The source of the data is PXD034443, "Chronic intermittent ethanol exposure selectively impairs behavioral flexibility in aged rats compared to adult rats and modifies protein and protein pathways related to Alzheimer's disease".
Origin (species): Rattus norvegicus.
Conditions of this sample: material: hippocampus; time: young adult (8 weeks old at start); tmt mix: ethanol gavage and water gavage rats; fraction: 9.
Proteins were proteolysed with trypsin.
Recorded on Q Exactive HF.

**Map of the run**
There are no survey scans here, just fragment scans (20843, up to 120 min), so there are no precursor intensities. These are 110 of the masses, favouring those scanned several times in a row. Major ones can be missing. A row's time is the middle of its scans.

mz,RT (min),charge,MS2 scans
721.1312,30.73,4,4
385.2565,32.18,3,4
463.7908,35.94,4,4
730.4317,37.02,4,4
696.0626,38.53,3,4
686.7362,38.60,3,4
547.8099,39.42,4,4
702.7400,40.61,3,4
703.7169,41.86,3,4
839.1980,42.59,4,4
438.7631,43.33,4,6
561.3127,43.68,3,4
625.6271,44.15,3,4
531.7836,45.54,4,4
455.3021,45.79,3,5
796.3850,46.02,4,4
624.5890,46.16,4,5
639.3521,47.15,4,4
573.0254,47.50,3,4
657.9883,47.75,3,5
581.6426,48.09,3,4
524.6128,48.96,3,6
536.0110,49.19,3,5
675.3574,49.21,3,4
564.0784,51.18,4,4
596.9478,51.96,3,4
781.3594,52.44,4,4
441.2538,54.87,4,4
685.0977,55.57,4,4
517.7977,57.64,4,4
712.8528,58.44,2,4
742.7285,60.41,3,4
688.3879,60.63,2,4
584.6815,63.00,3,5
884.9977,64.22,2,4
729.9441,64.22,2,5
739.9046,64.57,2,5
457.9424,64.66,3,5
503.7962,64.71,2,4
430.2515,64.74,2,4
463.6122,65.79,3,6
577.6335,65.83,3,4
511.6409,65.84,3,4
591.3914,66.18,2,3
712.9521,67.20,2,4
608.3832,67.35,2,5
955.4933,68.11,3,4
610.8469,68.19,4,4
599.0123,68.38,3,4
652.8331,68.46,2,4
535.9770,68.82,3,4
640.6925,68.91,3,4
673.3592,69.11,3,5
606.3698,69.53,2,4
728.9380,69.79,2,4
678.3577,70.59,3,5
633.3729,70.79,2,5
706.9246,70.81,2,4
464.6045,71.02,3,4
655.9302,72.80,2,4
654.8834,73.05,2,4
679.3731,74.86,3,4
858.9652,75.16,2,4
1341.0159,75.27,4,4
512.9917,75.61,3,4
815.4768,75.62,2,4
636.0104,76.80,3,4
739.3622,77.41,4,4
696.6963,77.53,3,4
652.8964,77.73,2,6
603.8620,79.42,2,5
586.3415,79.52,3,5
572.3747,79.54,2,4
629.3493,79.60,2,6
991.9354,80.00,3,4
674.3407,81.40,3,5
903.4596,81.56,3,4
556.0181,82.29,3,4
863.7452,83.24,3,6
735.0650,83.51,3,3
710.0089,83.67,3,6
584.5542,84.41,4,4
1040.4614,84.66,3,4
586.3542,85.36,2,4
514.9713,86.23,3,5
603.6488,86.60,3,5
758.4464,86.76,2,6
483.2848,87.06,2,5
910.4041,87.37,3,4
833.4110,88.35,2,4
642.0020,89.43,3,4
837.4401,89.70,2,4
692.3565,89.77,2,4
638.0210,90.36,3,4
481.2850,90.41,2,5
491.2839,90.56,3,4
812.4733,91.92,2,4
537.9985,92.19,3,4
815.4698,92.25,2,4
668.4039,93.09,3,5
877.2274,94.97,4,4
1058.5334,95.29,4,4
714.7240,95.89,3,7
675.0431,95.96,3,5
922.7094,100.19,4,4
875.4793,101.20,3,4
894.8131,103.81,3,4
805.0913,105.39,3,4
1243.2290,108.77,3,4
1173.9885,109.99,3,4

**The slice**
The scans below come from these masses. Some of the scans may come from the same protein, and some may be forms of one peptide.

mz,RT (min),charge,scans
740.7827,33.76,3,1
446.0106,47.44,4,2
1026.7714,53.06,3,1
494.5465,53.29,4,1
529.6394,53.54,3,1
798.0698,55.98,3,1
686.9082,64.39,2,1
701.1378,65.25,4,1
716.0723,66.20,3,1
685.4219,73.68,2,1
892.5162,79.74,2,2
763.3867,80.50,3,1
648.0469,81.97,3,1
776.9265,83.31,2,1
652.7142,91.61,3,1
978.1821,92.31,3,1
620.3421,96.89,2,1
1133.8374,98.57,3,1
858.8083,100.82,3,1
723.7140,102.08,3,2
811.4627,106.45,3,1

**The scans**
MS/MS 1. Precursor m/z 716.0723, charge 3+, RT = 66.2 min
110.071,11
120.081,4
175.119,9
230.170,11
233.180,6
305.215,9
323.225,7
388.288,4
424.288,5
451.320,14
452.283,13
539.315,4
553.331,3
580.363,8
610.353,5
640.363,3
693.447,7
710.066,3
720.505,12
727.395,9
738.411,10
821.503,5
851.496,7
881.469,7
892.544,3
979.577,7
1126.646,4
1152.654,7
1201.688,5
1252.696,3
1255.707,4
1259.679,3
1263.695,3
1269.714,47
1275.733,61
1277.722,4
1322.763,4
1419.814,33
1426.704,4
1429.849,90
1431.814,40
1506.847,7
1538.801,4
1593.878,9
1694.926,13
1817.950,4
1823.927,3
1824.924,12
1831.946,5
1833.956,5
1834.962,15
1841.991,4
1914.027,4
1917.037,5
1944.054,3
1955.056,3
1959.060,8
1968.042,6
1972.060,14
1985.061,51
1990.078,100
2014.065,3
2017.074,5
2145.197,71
Rank 1: [TMTpro]-FTSSPGLSTEDLK[TMTpro]R
Assignment confidence: firm
Source protein: Peripheral plasma membrane protein CASK (Cask, Q62915)
Identified fragments:
y10 1419.81
b1 452.28
y13 1694.93
y3 720.51
y1 175.12
b4 727.40
tag ion 305.22
y12 1593.88
b6 881.47
y7 1152.65
y11 1506.85
a1 424.29
b11 1426.70
Imm-F 120.08
y9 1322.76
b3 640.36
b13-NH3 1955.06
precursor-H2O^3 710.07
b2 553.33

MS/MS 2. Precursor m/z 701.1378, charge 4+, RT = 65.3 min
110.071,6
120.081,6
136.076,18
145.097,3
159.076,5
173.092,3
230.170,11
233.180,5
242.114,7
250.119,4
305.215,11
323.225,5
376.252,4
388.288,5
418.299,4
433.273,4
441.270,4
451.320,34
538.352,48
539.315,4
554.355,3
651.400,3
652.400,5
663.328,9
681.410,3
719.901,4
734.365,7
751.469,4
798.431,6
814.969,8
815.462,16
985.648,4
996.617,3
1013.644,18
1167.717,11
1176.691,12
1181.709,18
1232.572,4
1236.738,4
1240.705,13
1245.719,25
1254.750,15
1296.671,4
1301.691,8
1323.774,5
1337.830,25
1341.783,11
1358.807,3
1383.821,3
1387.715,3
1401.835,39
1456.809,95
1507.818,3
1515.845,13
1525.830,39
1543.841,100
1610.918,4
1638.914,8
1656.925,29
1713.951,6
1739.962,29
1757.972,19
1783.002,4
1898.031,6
Rank 1: [TMTpro]-LQRPLTPGSSDSLTASANYSK[TMTpro]
Assignment confidence: firm
Source protein: Triple functional domain protein (Trio, F1M0Z1)
Identified fragments:
b12 1543.84
b11 1456.81
y2 538.35
b12-H2O 1525.83
y1 451.32
b14-H2O 1739.96
b13 1656.93
b14 1757.97
b6 1013.64
Imm-Y 136.08
y4 815.46
b9 1254.75
a12 1515.85
b10 1341.78
tag ion 305.22
b8 1167.72
b13-H2O 1638.91
internal PGS 242.11
b16-H2O 1898.03
y4-NH3 798.43
b10-H2O 1323.77
internal AS 159.08
b9-H2O 1236.74
a6 985.65
b1 418.30
b11-H2O^2 719.90
internal TA 173.09
b6-NH3 996.62
internal TA-CO 145.10

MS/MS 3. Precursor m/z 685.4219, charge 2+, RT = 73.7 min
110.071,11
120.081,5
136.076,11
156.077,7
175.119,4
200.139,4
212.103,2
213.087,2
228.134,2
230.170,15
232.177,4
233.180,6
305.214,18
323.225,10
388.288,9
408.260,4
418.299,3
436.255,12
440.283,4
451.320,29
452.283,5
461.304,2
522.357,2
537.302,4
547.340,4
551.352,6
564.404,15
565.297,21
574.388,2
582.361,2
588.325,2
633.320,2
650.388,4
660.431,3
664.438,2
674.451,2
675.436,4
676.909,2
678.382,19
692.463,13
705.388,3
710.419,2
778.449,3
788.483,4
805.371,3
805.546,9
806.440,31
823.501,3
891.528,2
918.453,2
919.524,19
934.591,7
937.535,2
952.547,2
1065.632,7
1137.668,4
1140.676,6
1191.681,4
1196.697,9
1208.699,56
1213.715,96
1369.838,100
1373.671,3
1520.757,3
Rank 1: [TMTpro]-MEIGAIK[TMTpro]
Assignment confidence: firm
Source protein: a variant or close relative of LINE-1 retrotransposable element ORF1 protein (Q6TXE2)
Identified fragments:
precursor 1369.84
b5 806.44
y1 451.32
b2 565.30
b3 678.38
b6 919.52
tag ion 305.21
y2 564.40
y4 692.46
b1 436.26
y5 805.55
y6 934.59
a1 408.26
a3 650.39
a2 537.30
y4-NH3 675.44
a5 778.45
precursor-NH3^2 676.91
a6 891.53
y4-H2O 674.45

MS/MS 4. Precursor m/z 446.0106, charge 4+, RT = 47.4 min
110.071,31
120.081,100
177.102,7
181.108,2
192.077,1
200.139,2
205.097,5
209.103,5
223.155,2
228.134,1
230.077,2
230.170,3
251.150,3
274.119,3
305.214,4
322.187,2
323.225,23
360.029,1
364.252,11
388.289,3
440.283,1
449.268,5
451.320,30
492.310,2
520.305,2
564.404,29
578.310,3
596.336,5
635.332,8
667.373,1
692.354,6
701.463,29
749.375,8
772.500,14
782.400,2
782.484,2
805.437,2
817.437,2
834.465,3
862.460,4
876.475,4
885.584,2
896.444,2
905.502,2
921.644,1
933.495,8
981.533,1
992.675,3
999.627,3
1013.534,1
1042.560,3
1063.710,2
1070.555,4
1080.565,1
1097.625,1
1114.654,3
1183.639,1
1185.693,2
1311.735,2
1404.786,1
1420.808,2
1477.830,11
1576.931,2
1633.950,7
Rank 1: [TMTpro]-FGSADNIAHLK[TMTpro]
Assignment confidence: firm
Source protein: Transmembrane and coiled-coil domain family 2 (Tmcc2, D3ZE26)
Identified fragments:
Imm-F 120.08
Imm-H 110.07
y1 451.32
y2 564.40
y3 701.46
y4 772.50
b3 596.34
internal AH 209.10
tag ion 305.21
y7 1114.65
y6 999.63
internal HL 251.15
internal DN 230.08
internal HL-CO 223.16
internal IAH 322.19
internal NI-CO 200.14
y10-H2O 1311.74
internal AH-CO 181.11
y5 885.58
b6 896.44
y8 1185.69
b5 782.40
b8 1080.57
internal NI 228.13
y7-NH3 1097.63
b4 667.37

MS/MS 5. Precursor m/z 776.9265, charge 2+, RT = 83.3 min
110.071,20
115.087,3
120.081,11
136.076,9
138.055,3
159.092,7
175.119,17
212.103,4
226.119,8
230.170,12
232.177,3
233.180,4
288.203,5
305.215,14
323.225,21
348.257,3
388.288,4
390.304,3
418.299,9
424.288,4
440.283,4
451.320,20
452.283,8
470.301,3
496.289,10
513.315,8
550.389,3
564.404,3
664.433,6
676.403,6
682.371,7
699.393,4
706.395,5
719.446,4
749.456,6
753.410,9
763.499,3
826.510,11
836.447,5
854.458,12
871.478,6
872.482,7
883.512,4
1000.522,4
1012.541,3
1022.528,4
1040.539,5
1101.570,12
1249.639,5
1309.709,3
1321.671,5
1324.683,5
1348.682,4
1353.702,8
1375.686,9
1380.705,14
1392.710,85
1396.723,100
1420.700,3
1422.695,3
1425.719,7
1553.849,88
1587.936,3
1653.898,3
Rank 1: [TMTpro]-FTEATWPQIR
Assignment confidence: firm
Source protein: Ectonucleoside triphosphate diphosphohydrolase 3 (Entpd3, A0A0G2K5S7)
Identified fragments:
y1 175.12
tag ion 305.22
y9 1101.57
b5 854.46
Imm-F 120.08
y4-NH3 496.29
b4 753.41
y4 513.32
b1 452.28
b3 682.37
Imm-W 159.09
y7 871.48
b5-H2O 836.45
b6 1040.54
y2 288.20
y5 699.39
y8 1000.52
b6-H2O 1022.53
a1 424.29
a6 1012.54

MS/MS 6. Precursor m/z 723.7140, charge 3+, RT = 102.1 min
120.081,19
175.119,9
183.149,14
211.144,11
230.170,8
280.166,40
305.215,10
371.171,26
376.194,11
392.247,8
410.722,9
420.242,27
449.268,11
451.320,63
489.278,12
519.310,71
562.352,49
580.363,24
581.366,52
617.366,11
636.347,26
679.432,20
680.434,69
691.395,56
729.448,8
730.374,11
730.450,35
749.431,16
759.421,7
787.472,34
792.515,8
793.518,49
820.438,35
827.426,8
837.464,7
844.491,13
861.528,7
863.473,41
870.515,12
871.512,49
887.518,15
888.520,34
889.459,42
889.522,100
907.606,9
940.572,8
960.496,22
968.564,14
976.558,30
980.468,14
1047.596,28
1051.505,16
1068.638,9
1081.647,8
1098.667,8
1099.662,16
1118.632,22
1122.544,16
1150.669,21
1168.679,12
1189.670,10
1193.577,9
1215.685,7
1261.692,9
Rank 1: [TMTpro]-SGLEEC[Carbamidomethyl]AAALNLFLSNR
Assignment confidence: firm
Source protein: Tetratricopeptide repeat protein 39B (Ttc39b, D3ZC96)
Identified fragments:
b4 691.40
b3 562.35
y7 863.47
b5 820.44
y8 976.56
y9 1047.60
y5 636.35
y10 1118.63
Imm-F 120.08
y6 749.43
b7 1051.51
b8 1122.54
b6 980.47
y4 489.28
b2 449.27
y3 376.19
tag ion 305.22
y11 1189.67
y1 175.12
b9 1193.58
b1 392.25

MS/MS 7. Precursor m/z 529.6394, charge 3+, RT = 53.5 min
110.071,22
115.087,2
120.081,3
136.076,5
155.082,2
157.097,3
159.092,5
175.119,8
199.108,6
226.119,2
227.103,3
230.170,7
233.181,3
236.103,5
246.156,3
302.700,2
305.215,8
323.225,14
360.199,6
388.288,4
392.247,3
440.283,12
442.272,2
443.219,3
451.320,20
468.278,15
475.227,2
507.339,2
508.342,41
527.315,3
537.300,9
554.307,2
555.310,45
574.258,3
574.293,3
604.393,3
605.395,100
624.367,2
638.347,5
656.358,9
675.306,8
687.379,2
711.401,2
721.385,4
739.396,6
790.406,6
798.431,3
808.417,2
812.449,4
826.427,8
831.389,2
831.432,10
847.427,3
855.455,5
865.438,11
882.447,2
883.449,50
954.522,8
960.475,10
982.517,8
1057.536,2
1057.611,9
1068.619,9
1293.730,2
Rank 1: [TMTpro]-YSPSSGVPGK[TMTpro]
Assignment confidence: firm
Source protein: Tetratricopeptide repeat protein 39B (Ttc39b, D3ZC96)
Identified fragments:
y3 605.40
b6 883.45
b2 555.31
y2 508.34
y1 451.32
b1 468.28
a1 440.28
b6-H2O 865.44
b2-H2O 537.30
tag ion 305.22
b5 826.43
a7 954.52
b7 982.52
b4 739.40
Imm-Y 136.08
a6 855.46
b4-H2O 721.39
a5 798.43
internal GV 157.10
a2 527.32
a3 624.37
internal PG 155.08
b5-H2O 808.42
a4 711.40
Another precursor seems to contribute: [TMTpro]-SYTVGVTMMHR (3+), giving y1 175.12, y3 443.22, y4 574.26, b3 656.36, y5 675.31, b5 812.45

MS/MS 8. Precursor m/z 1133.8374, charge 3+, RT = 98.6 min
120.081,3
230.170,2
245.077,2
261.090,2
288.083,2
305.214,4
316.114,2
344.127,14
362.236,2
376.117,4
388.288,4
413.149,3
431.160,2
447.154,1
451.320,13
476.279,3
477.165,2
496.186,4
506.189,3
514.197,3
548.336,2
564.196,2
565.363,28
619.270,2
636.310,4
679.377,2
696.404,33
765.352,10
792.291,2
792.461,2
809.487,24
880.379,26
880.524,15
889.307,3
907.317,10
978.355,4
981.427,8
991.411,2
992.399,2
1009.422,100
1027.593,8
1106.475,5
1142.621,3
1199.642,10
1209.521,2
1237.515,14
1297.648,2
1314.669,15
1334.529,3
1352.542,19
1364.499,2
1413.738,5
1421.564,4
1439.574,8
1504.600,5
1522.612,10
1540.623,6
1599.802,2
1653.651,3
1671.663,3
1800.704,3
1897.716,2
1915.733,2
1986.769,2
Rank 1: [TMTpro]-GNC[Carbamidomethyl]EDEPMDSTMEDAVDGDFALMNK[TMTpro]
Assignment confidence: firm
Source protein: Arginyl-tRNA--protein transferase 1 (Ate1, A0A8I6AL43)
Identified fragments:
b6 1009.42
y3 696.40
y2 565.36
b5 880.38
y4 809.49
b9 1352.54
y9 1314.67
y5 880.52
internal PMD 344.13
b8 1237.52
y1 451.32
b4 765.35
b11-H2O 1522.61
y8 1199.64
y6 1027.59
b10 1439.57
a6 981.43
b11 1540.62
y10 1413.74
b7 1106.48
tag ion 305.21
b3 636.31
internal MED 376.12
b10-H2O 1421.56
Imm-F 120.08
b2 476.28
b12 1671.66
y7 1142.62
b9-H2O 1334.53
b12-H2O 1653.65
b13 1800.70
b14 1915.73
internal PMDS 431.16
y2-NH3 548.34
b15 1986.77
y3-NH3 679.38
b6-H2O 991.41
internal DGD 288.08
y9-NH3 1297.65
y12 1599.80
a8 1209.52
b14-H2O 1897.72
b6-NH3 992.40
internal ME 261.09
internal EDA 316.11
internal ED 245.08
internal TMED 477.17
b1 362.24
y4-NH3 792.46
internal MEDA 447.15

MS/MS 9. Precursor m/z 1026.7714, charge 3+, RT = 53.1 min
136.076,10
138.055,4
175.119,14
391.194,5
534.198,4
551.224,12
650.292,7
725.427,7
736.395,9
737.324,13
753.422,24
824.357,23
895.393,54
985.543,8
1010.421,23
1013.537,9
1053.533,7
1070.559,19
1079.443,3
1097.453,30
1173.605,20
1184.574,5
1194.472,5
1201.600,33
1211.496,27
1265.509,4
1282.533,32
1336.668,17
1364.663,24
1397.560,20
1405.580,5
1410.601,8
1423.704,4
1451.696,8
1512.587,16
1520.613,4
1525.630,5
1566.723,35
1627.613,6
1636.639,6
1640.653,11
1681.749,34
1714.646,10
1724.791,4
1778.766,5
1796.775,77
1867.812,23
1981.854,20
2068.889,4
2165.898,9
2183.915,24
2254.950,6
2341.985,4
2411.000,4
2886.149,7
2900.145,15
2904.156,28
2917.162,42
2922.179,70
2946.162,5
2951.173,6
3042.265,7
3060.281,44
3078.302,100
Rank 1: [TMTpro]-RYEPYGMYSDDDANSDASSVC[Carbamidomethyl]SER
Assignment confidence: firm
Source protein: Cytoplasmic linker associated protein 1 (Clasp1, F1LNQ9)
Identified fragments:
precursor 3078.30
b12 1796.78
y8 895.39
b10 1566.72
b11 1681.75
b7 1201.60
y12 1282.53
y10 1097.45
y11 1211.50
b8 1364.66
b3 753.42
b16 2183.92
y7 824.36
y9 1010.42
b13 1867.81
y13 1397.56
a7 1173.61
b14 1981.85
b6 1070.56
a8 1336.67
y14 1512.59
y1 175.12
y6 737.32
y4 551.22
Imm-Y 136.08
y16 1714.65
b16-H2O 2165.90
b3-NH3 736.40
b5 1013.54
b9 1451.70
a5 985.54
a3 725.43
b6-NH3 1053.53
y5 650.29
b17 2254.95
y15 1627.61
y11-NH3 1194.47
b7-NH3 1184.57
y3 391.19
b12-H2O 1778.77
b15 2068.89
y4-NH3 534.20
b19-H2O 2411.00
a9 1423.70
y12-NH3 1265.51
b18 2341.99
y10-H2O 1079.44

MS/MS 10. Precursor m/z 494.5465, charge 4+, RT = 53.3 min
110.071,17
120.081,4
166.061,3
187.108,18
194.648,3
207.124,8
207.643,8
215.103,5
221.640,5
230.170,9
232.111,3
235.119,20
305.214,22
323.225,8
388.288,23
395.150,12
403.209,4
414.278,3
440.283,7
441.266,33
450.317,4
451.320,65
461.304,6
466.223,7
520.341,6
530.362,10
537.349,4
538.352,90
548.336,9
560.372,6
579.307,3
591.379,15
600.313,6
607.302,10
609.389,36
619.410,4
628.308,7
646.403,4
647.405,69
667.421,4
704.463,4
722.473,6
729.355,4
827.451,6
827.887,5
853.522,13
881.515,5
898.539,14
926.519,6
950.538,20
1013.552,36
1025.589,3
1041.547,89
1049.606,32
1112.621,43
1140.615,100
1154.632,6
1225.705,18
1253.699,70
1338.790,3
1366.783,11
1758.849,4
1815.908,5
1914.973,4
Rank 1: DVK[TMTpro]PHC[Carbamidomethyl]VLLASK[TMTpro]
Assignment confidence: firm
Source protein: Peripheral plasma membrane protein CASK (Cask, Q62915)
Identified fragments:
b7 1140.62
y2 538.35
b6 1041.55
b8 1253.70
b3 647.41
y1 451.32
a7 1112.62
a6 1013.55
y3 609.39
b5^2 441.27
tag ion 305.21
internal PH 235.12
a2 187.11
a8 1225.71
Imm-H 110.07
y3-H2O 591.38
a5 853.52
internal PHC[Carbamidomethyl] 395.15
b9 1366.78
internal K[TMTpro]P 530.36
internal PHC[Carbamidomethyl]VL 607.30
internal PH-CO 207.12
y2-H2O 520.34
y4 722.47
internal K[TMTpro]PHC[Carbamidomethyl] 827.45
b2 215.10
b5 881.52
internal K[TMTpro]PH 667.42
y4-H2O 704.46
a3 619.41
a9 1338.79

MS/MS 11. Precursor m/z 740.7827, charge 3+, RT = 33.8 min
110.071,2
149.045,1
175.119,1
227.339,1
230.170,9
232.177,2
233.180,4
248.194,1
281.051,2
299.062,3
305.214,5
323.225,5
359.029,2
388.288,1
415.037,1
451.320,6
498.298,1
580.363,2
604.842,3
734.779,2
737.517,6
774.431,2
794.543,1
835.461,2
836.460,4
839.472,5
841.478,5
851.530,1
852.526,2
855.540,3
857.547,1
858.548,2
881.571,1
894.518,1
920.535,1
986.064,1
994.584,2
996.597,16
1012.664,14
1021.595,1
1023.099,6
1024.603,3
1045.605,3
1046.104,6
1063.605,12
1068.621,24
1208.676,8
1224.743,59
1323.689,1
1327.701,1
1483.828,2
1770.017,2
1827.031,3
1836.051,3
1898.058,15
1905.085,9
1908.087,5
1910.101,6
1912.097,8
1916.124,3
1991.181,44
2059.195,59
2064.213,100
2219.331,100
Rank 1: [TMTpro]-K[TMTpro]GSDPDK[TMTpro]EK[TMTpro]
Assignment confidence: firm
Source protein: ArfGAP with GTPase domain, ankyrin repeat and PH domain 1 (Agap1, A0A8I6AWZ3)
Identified fragments:
y5 1224.74
b4 996.60
y3 1012.66
b6 1208.68
y1 451.32
b1 737.52
tag ion 305.21
b6^2 604.84
b8 1770.02
precursor-H2O^3 734.78
y2 580.36
y8 1483.83
b3 881.57
b2 794.54

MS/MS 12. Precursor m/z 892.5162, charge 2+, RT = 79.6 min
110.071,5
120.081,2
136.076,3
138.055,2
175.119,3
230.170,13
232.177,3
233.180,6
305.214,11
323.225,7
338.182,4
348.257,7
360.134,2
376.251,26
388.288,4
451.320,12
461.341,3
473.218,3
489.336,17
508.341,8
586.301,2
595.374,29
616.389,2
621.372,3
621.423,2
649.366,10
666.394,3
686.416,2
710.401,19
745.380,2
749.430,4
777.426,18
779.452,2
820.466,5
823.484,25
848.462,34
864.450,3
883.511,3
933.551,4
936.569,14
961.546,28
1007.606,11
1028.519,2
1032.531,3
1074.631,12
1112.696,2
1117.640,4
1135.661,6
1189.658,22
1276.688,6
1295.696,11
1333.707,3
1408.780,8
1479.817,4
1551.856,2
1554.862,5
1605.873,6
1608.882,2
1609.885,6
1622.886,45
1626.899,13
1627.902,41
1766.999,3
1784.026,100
Rank 1: [TMTpro]-AIC[Carbamidomethyl]QAILDSGK[TMTpro]
Assignment confidence: firm
Source protein: LanC-like protein 3 (Lancl3, D3ZG98)
Identified fragments:
precursor 1784.03
b5 848.46
y3 595.37
b6 961.55
b1 376.25
y5 823.48
b8 1189.66
y4 710.40
b4 777.43
b2 489.34
y6 936.57
y1 451.32
b7 1074.63
y9 1295.70
y7 1007.61
tag ion 305.21
b3 649.37
y2 508.34
y10 1408.78
a1 348.26
b9 1276.69
y8 1135.66
a5 820.47
a6 933.55
a4 749.43
internal IC[Carbamidomethyl]QA 473.22
b10 1333.71
a3 621.37
a2 461.34
precursor-H2O^2 883.51
internal C[Carbamidomethyl]QA 360.13

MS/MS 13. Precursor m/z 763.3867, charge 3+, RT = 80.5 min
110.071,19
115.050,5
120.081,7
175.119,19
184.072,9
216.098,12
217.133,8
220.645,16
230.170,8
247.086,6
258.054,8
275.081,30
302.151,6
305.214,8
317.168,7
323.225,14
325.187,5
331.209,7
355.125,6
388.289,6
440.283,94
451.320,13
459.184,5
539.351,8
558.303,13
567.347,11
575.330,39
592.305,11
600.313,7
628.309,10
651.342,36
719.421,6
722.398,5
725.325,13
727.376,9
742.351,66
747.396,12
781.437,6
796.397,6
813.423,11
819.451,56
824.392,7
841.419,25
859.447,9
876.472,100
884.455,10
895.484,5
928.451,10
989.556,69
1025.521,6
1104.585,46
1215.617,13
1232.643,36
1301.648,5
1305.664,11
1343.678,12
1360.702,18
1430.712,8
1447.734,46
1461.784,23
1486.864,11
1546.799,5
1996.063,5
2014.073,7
Rank 1: [TMTpro]-NC[Carbamidomethyl]YVSQQDLGPFPFGVR
Assignment confidence: firm
Source protein: Sphingomyelin phosphodiesterase 2 (Smpd2, Q9ET64)
Identified fragments:
y8 876.47
y9 989.56
b3 742.35
y7 819.45
y10 1104.59
y13 1447.73
y5 575.33
y11 1232.64
b4 841.42
y1 175.12
y12 1360.70
y11-NH3 1215.62
b3-NH3 725.33
y5-NH3 558.30
internal SQ 216.10
y12-NH3 1343.68
a4 813.42
b5 928.45
y8-NH3 859.45
tag ion 305.21
y13-NH3 1430.71
y3 331.21
Imm-F 120.08
b4-NH3 824.39
internal GPF 302.15
y6 722.40
internal SQQD 459.18
y14 1546.80

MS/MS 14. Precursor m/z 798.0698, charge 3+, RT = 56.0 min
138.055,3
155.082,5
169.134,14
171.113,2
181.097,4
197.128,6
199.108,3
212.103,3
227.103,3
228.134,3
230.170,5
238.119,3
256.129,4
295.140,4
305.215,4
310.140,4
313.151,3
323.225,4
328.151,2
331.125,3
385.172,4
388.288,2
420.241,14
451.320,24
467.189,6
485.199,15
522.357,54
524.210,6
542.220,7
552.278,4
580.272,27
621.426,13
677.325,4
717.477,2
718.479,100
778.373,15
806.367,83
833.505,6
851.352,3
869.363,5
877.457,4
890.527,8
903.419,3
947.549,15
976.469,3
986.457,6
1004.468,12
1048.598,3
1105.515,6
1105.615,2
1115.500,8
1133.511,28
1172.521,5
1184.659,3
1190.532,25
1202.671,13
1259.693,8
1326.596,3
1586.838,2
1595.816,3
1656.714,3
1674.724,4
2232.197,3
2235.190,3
Rank 1: [TMTpro]-DC[Carbamidomethyl]PEPTEGPGTGGDPVAK[TMTpro]
Assignment confidence: firm
Source protein: Voltage-dependent T-type calcium channel subunit alpha-1H (Cacna1h, Q9EQ60)
Identified fragments:
y4 718.48
b4 806.37
y2 522.36
b7 1133.51
b2 580.27
b8 1190.53
y1 451.32
a4 778.37
y7 947.55
internal PGTGGD 485.20
internal PV-CO 169.13
b1 420.24
y10 1202.67
y3 621.43
b6 1004.47
y11 1259.69
y6 890.53
b7-H2O 1115.50
b6-H2O 986.46
internal PV 197.13
y5 833.51
a7 1105.52
internal GP 155.08
b8-H2O 1172.52
internal PT-H2O 181.10
a2 552.28
tag ion 305.22
b14 1674.72
internal PTEG 385.17
b3 677.33
internal EPT-H2O 310.14
internal PGT 256.13
internal GPGT 313.15
y10-H2O 1184.66
internal PT 199.11
a6 976.47
y8 1048.60
internal PE 227.10
b14-H2O 1656.71
internal PGT-H2O 238.12
b10-H2O 1326.60
internal TGGD 331.13
b5 903.42
internal GPG 212.10
y9 1105.62
internal VA 171.11
internal EPT 328.15
y14 1586.84

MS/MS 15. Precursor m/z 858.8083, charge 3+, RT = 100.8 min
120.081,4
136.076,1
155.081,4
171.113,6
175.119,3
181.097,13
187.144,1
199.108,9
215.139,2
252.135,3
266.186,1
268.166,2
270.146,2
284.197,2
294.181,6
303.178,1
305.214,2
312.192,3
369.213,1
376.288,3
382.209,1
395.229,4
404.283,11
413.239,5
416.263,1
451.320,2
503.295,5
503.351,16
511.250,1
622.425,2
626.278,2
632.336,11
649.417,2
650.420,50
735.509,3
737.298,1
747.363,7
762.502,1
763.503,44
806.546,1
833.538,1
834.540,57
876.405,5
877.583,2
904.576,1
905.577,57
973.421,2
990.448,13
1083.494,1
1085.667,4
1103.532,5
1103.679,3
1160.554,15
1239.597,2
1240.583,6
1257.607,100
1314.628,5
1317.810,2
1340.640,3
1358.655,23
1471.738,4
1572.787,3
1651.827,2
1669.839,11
Rank 1: [TMTpro]-VVFIAAPTITPGLNEDESLQR
Assignment confidence: firm
Source protein: Peripheral plasma membrane protein CASK (Cask, Q62915)
Identified fragments:
y11 1257.61
b5 834.54
b6 905.58
b3 650.42
b4 763.50
y12 1358.66
b2 503.35
y10 1160.55
internal PT-H2O 181.10
y8 990.45
y5 632.34
b1 404.28
y15 1669.84
internal PT 199.11
y6 747.36
y11-NH3 1240.58
internal GL 171.11
internal PTI-H2O 294.18
y7 876.41
internal PTIT 413.24
y4 503.30
y9 1103.53
b8-H2O 1085.67
internal PG 155.08
y13 1471.74
Imm-F 120.08
y1 175.12
y12-H2O 1340.64
internal APT-H2O 252.14
y14 1572.79
b8 1103.68
internal PTI 312.19
a4 735.51
a1 376.29
y15-H2O 1651.83
a3 622.43
internal TI 215.14
internal PGL 268.17
y8-NH3 973.42
a6 877.58
internal PGLNED 626.28
b10 1317.81
y11-H2O 1239.60
internal APT 270.15
tag ion 305.21
internal PGLN 382.21
internal TI-CO 187.14
internal PGLNE 511.25
y2 303.18
internal ITPG 369.21
y3 416.26
a5 806.55

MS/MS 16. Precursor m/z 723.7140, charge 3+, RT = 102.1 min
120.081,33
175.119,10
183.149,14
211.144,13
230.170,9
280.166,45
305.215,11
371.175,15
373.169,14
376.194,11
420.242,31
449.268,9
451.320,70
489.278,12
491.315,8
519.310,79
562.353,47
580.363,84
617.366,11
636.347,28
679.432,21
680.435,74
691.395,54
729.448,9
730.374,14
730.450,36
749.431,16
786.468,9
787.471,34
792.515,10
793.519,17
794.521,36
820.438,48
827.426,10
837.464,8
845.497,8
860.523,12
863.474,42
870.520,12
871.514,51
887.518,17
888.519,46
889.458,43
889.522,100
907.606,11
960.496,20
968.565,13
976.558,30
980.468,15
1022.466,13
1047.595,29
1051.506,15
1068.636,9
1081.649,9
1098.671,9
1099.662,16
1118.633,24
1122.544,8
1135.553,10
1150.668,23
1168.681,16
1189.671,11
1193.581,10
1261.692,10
The same precursor as scan 6 and at about the same time. Shared peaks include that scan's y4, y5, y6, y7, y8, y9, y10 and y11.
Rank 1: [TMTpro]-SGLEEC[Carbamidomethyl]AAALNLFLSNR
Assignment confidence: firm
Source protein: Tetratricopeptide repeat protein 39B (Ttc39b, D3ZC96)
Identified fragments:
b4 691.40
b5 820.44
b3 562.35
y7 863.47
Imm-F 120.08
y8 976.56
y9 1047.60
y5 636.35
y10 1118.63
y6 749.43
b7 1051.51
b6 980.47
y4 489.28
y11 1189.67
y3 376.19
tag ion 305.22
b9 1193.58
y1 175.12
b2 449.27
b8 1122.54

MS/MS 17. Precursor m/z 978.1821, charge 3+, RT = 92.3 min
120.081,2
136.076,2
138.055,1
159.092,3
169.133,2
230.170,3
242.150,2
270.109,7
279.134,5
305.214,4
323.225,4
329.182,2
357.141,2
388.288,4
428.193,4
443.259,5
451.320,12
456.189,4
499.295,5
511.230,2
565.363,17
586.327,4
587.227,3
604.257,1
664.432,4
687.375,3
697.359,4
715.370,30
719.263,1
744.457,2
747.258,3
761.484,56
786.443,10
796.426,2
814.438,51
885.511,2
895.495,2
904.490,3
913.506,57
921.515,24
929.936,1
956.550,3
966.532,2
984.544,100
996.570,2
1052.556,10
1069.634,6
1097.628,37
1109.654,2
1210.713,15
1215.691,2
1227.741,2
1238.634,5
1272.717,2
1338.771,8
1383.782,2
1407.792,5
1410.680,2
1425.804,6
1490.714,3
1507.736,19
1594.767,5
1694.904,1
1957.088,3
Rank 1: [TMTpro]-GHSEVVAILQSPGDWMC[Carbamidomethyl]PVNK[TMTpro]
Assignment confidence: firm
Source protein: E3 ubiquitin-protein ligase (Hectd1, D3ZLS5)
Identified fragments:
b7 984.54
b6 913.51
y4 761.48
b5 814.44
b8 1097.63
b4 715.37
y5 921.52
y10 1507.74
y2 565.36
b9 1210.71
y1 451.32
a5 786.44
y6 1052.56
b10 1338.77
internal PGD 270.11
a8 1069.63
b11 1425.80
y11 1594.77
y7 1238.63
b2 499.30
b11-H2O 1407.79
tag ion 305.21
b3 586.33
b4-H2O 697.36
internal PGDW 456.19
y3 664.43
y5-NH3 904.49
internal PGDWMC[Carbamidomethyl] 747.26
a7 956.55
internal PGDWM 587.23
a4 687.38
Imm-W 159.09
y10-NH3 1490.71
y4-NH3 744.46
y9 1410.68
internal SPGD 357.14
b7-H2O 966.53
internal LQS 329.18
a6 885.51
b6-H2O 895.50
b5-H2O 796.43
internal LQ 242.15
b14 1694.90

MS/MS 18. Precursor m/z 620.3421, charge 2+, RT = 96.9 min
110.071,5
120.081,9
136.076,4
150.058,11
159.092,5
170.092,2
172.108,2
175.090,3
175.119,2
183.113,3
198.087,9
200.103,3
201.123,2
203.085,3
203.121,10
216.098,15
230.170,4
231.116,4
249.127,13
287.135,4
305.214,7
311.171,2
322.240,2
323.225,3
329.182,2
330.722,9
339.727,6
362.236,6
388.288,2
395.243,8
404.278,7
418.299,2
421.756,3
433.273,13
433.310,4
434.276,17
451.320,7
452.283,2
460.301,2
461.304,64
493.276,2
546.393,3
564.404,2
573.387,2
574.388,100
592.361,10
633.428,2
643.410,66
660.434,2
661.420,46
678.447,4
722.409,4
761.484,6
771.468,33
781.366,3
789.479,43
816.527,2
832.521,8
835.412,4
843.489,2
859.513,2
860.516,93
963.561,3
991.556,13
Rank 1: [TMTpro]-GVLSQAMVM
Assignment confidence: firm
Source protein: Aminoacyl tRNA synthetase complex-interacting multifunctional protein 1 (Aimp1, Q4G079)
Identified fragments:
b3 574.39
b6 860.52
b4-H2O 643.41
b2 461.30
b4 661.42
b5 789.48
b5-H2O 771.47
internal SQ 216.10
b7 991.56
y2 249.13
y1 150.06
internal SQ-H2O 198.09
a6 832.52
tag ion 305.21
b1 362.24
a5 761.48
a2 433.31
internal SQA 287.14
y2-H2O 231.12
internal AM 203.09
a7 963.56
internal AM-CO 175.09
internal LS-H2O 183.11
internal QA 200.10
a3 546.39
internal LS 201.12
internal LSQ 329.18
internal LSQ-H2O 311.17
b6-NH3 843.49
a4 633.43
internal QA-CO 172.11

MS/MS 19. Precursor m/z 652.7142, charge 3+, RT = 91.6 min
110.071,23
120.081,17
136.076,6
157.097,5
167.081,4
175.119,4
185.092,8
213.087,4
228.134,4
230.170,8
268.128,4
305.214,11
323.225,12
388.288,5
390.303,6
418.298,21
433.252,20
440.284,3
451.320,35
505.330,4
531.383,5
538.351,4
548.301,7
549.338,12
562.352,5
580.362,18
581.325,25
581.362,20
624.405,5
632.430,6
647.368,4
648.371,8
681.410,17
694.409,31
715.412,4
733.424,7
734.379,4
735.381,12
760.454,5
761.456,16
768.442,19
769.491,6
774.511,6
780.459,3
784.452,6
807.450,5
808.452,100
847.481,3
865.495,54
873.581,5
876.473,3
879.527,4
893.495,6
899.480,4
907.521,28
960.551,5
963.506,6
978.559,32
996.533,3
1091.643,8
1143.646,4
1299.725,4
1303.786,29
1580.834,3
Rank 1: [TMTpro]-EFLNVALPSTEK[TMTpro]
Assignment confidence: firm
Source protein: Gamma-tubulin complex component (Tubgcp5, A6KD27)
Identified fragments:
b4 808.45
y5 865.50
y1 451.32
b6 978.56
b3 694.41
b5 907.52
b2 581.33
y5^2 433.25
y4 768.44
y2 580.36
Imm-F 120.08
y3 681.41
tag ion 305.21
b7 1091.64
internal PS 185.09
y2-H2O 562.35
internal PS-CO 157.10
b6-H2O 960.55
a5 879.53
internal LN 228.13
internal PS-H2O 167.08
a4 780.46
y5-H2O 847.48

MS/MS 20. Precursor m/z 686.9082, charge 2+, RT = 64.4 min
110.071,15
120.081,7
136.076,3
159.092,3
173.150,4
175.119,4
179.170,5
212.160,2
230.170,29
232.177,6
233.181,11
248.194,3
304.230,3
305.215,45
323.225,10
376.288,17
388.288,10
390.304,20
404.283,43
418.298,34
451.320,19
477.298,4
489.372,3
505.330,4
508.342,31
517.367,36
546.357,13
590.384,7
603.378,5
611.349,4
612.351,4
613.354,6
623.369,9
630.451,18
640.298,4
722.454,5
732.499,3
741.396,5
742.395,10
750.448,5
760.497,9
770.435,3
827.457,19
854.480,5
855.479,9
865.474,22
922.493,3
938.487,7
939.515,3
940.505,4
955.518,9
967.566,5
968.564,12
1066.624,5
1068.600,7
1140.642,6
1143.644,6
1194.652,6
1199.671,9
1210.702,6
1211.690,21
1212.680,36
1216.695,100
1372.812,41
Rank 1: [TMTpro]-LQGFDGK[TMTpro]
Assignment confidence: firm
Source protein: Triple functional domain protein (Trio, F1M0Z1)
Identified fragments:
tag ion 305.22
precursor 1372.81
b1 418.30
y2 508.34
b5 865.47
a1 390.30
y1 451.32
y5 827.46
b2 546.36
y3 623.37
y6 955.52
y6-NH3 938.49
Imm-F 120.08
b3 603.38
b4 750.45
a4 722.45
b6 922.49
y4 770.44

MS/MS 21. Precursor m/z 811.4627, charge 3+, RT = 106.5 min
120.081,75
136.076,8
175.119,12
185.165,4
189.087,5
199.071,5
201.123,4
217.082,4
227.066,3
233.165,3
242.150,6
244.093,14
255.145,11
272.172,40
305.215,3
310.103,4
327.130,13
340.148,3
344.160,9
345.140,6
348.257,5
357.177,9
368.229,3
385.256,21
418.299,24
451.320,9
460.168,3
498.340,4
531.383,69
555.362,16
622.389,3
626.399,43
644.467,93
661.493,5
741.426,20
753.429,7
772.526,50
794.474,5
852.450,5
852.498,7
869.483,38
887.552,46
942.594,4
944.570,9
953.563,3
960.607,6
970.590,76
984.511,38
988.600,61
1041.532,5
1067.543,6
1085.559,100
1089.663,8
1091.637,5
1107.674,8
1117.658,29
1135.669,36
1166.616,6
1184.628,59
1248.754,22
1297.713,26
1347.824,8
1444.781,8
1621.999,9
Rank 1: [TMTpro]-LLLQDTFLVTDQDAGLLPR
Assignment confidence: firm
Source protein: Triple functional domain protein (Trio, F1M0Z1)
Identified fragments:
y10 1085.56
b3 644.47
b6-H2O 970.59
Imm-F 120.08
b2 531.38
b6 988.60
y11 1184.63
b4 772.53
b5 887.55
y6 626.40
y2 272.17
y9 984.51
y8 869.48
b7 1135.67
b7-H2O 1117.66
y12 1297.71
b1 418.30
b8 1248.75
y3 385.26
y7 741.43
y5 555.36
internal QD 244.09
internal QDT-H2O 327.13
y1 175.12
y2-NH3 255.15
internal LQD 357.18
b9 1347.82
y13 1444.78
a7 1107.67
y11-H2O 1166.62
y10-H2O 1067.54
internal QDT 345.14
a6 960.61
internal LQ 242.15
y8-NH3 852.45
internal DT-H2O 199.07
internal DT-CO 189.09
internal DT 217.08
y4 498.34
internal VT 201.12
tag ion 305.22
internal TDQD 460.17
y3-NH3 368.23

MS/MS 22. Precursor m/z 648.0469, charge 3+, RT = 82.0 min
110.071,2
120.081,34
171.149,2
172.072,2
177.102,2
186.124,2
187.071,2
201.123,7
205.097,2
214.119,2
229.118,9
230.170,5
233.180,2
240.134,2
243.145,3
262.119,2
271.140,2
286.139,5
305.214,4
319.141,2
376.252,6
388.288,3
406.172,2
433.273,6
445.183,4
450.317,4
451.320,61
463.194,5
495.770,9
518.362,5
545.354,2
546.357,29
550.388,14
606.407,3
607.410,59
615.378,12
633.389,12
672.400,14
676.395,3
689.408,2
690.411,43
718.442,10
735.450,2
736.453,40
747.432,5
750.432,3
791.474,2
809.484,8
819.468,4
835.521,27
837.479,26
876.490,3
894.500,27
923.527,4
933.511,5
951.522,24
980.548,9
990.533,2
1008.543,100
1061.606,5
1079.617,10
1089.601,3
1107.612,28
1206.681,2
Rank 1: [TMTpro]-AGISGFGGGVVEGVK[TMTpro]
Assignment confidence: firm
Source protein: Transmembrane and coiled-coil domain family 2 (Tmcc2, D3ZE26)
Identified fragments:
b9 1008.54
y1 451.32
y3 607.41
b5 690.41
y4 736.45
Imm-F 120.08
b3 546.36
b10 1107.61
b7 894.50
y5 835.52
b6 837.48
b8 951.52
b5-H2O 672.40
y2 550.39
b4-H2O 615.38
b4 633.39
y4-H2O 718.44
a10 1079.62
a9 980.55
internal VE 229.12
a6 809.48
internal IS 201.12
b2 433.27
b1 376.25
internal VEG 286.14
a3 518.36
b8-H2O 933.51
tag ion 305.21
a8 923.53
b6-H2O 819.47
b10-H2O 1089.60
b7-H2O 876.49
internal GFGG 319.14
b11 1206.68
internal GF 205.10
internal GGG 172.07
internal GF-CO 177.10
internal GFG 262.12
internal GGV 214.12
internal GGGV 271.14
internal EG 187.07
b9-H2O 990.53

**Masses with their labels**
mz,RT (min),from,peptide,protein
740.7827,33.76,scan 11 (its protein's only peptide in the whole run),[TMTpro]-K[TMTpro]GSDPDK[TMTpro]EK[TMTpro],Agap1 (rests on one peptide)
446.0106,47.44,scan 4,[TMTpro]-FGSADNIAHLK[TMTpro],Tmcc2
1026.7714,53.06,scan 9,[TMTpro]-RYEPYGMYSDDDANSDASSVC[Carbamidomethyl]SER,Clasp1
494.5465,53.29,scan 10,DVK[TMTpro]PHC[Carbamidomethyl]VLLASK[TMTpro],Cask
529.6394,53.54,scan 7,[TMTpro]-YSPSSGVPGK[TMTpro],Ttc39b
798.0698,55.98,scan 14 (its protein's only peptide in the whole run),[TMTpro]-DC[Carbamidomethyl]PEPTEGPGTGGDPVAK[TMTpro],Cacna1h (rests on one peptide)
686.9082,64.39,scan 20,[TMTpro]-LQGFDGK[TMTpro],Trio
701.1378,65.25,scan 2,[TMTpro]-LQRPLTPGSSDSLTASANYSK[TMTpro],Trio
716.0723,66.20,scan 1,[TMTpro]-FTSSPGLSTEDLK[TMTpro]R,Cask
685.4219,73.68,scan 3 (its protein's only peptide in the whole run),[TMTpro]-MEIGAIK[TMTpro],a variant or close relative of LINE-1 retrotransposable element ORF1 protein (Q6TXE2) (rests on one peptide)
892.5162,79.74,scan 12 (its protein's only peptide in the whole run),[TMTpro]-AIC[Carbamidomethyl]QAILDSGK[TMTpro],Lancl3 (rests on one peptide)
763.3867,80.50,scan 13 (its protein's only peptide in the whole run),[TMTpro]-NC[Carbamidomethyl]YVSQQDLGPFPFGVR,Smpd2 (rests on one peptide)
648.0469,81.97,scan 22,[TMTpro]-AGISGFGGGVVEGVK[TMTpro],Tmcc2
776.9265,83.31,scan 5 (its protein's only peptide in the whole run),[TMTpro]-FTEATWPQIR,Entpd3 (rests on one peptide)
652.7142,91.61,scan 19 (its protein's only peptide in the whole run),[TMTpro]-EFLNVALPSTEK[TMTpro],Tubgcp5 (rests on one peptide)
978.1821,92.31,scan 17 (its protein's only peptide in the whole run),[TMTpro]-GHSEVVAILQSPGDWMC[Carbamidomethyl]PVNK[TMTpro],Hectd1 (rests on one peptide)
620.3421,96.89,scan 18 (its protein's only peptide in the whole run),[TMTpro]-GVLSQAMVM,Aimp1 (rests on one peptide)
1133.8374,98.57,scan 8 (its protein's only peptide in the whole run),[TMTpro]-GNC[Carbamidomethyl]EDEPMDSTMEDAVDGDFALMNK[TMTpro],Ate1 (rests on one peptide)
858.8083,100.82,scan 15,[TMTpro]-VVFIAAPTITPGLNEDESLQR,Cask
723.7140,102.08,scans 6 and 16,[TMTpro]-SGLEEC[Carbamidomethyl]AAALNLFLSNR,Ttc39b
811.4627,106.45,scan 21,[TMTpro]-LLLQDTFLVTDQDAGLLPR,Trio

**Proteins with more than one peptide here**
- Scans 1, 10 and 15: 3 peptides of Peripheral plasma membrane protein CASK (Cask, Q62915). These scans cover residues 48-61, 141-152 and 837-857 of its 909 residues.
- Scans 2, 20 and 21: 3 peptides of Triple functional domain protein (Trio, F1M0Z1). These scans cover residues 512-532, 2152-2158 and 2165-2183 of its 3100 residues.
- Scans 4 and 22: 2 peptides of Transmembrane and coiled-coil domain family 2 (Tmcc2, D3ZE26). These scans cover residues 390-404 and 433-443 of its 706 residues.
- Scans 6, 7 and 16: 2 peptides of Tetratricopeptide repeat protein 39B (Ttc39b, D3ZC96). These scans cover residues 69-85 and 458-467 of its 617 residues.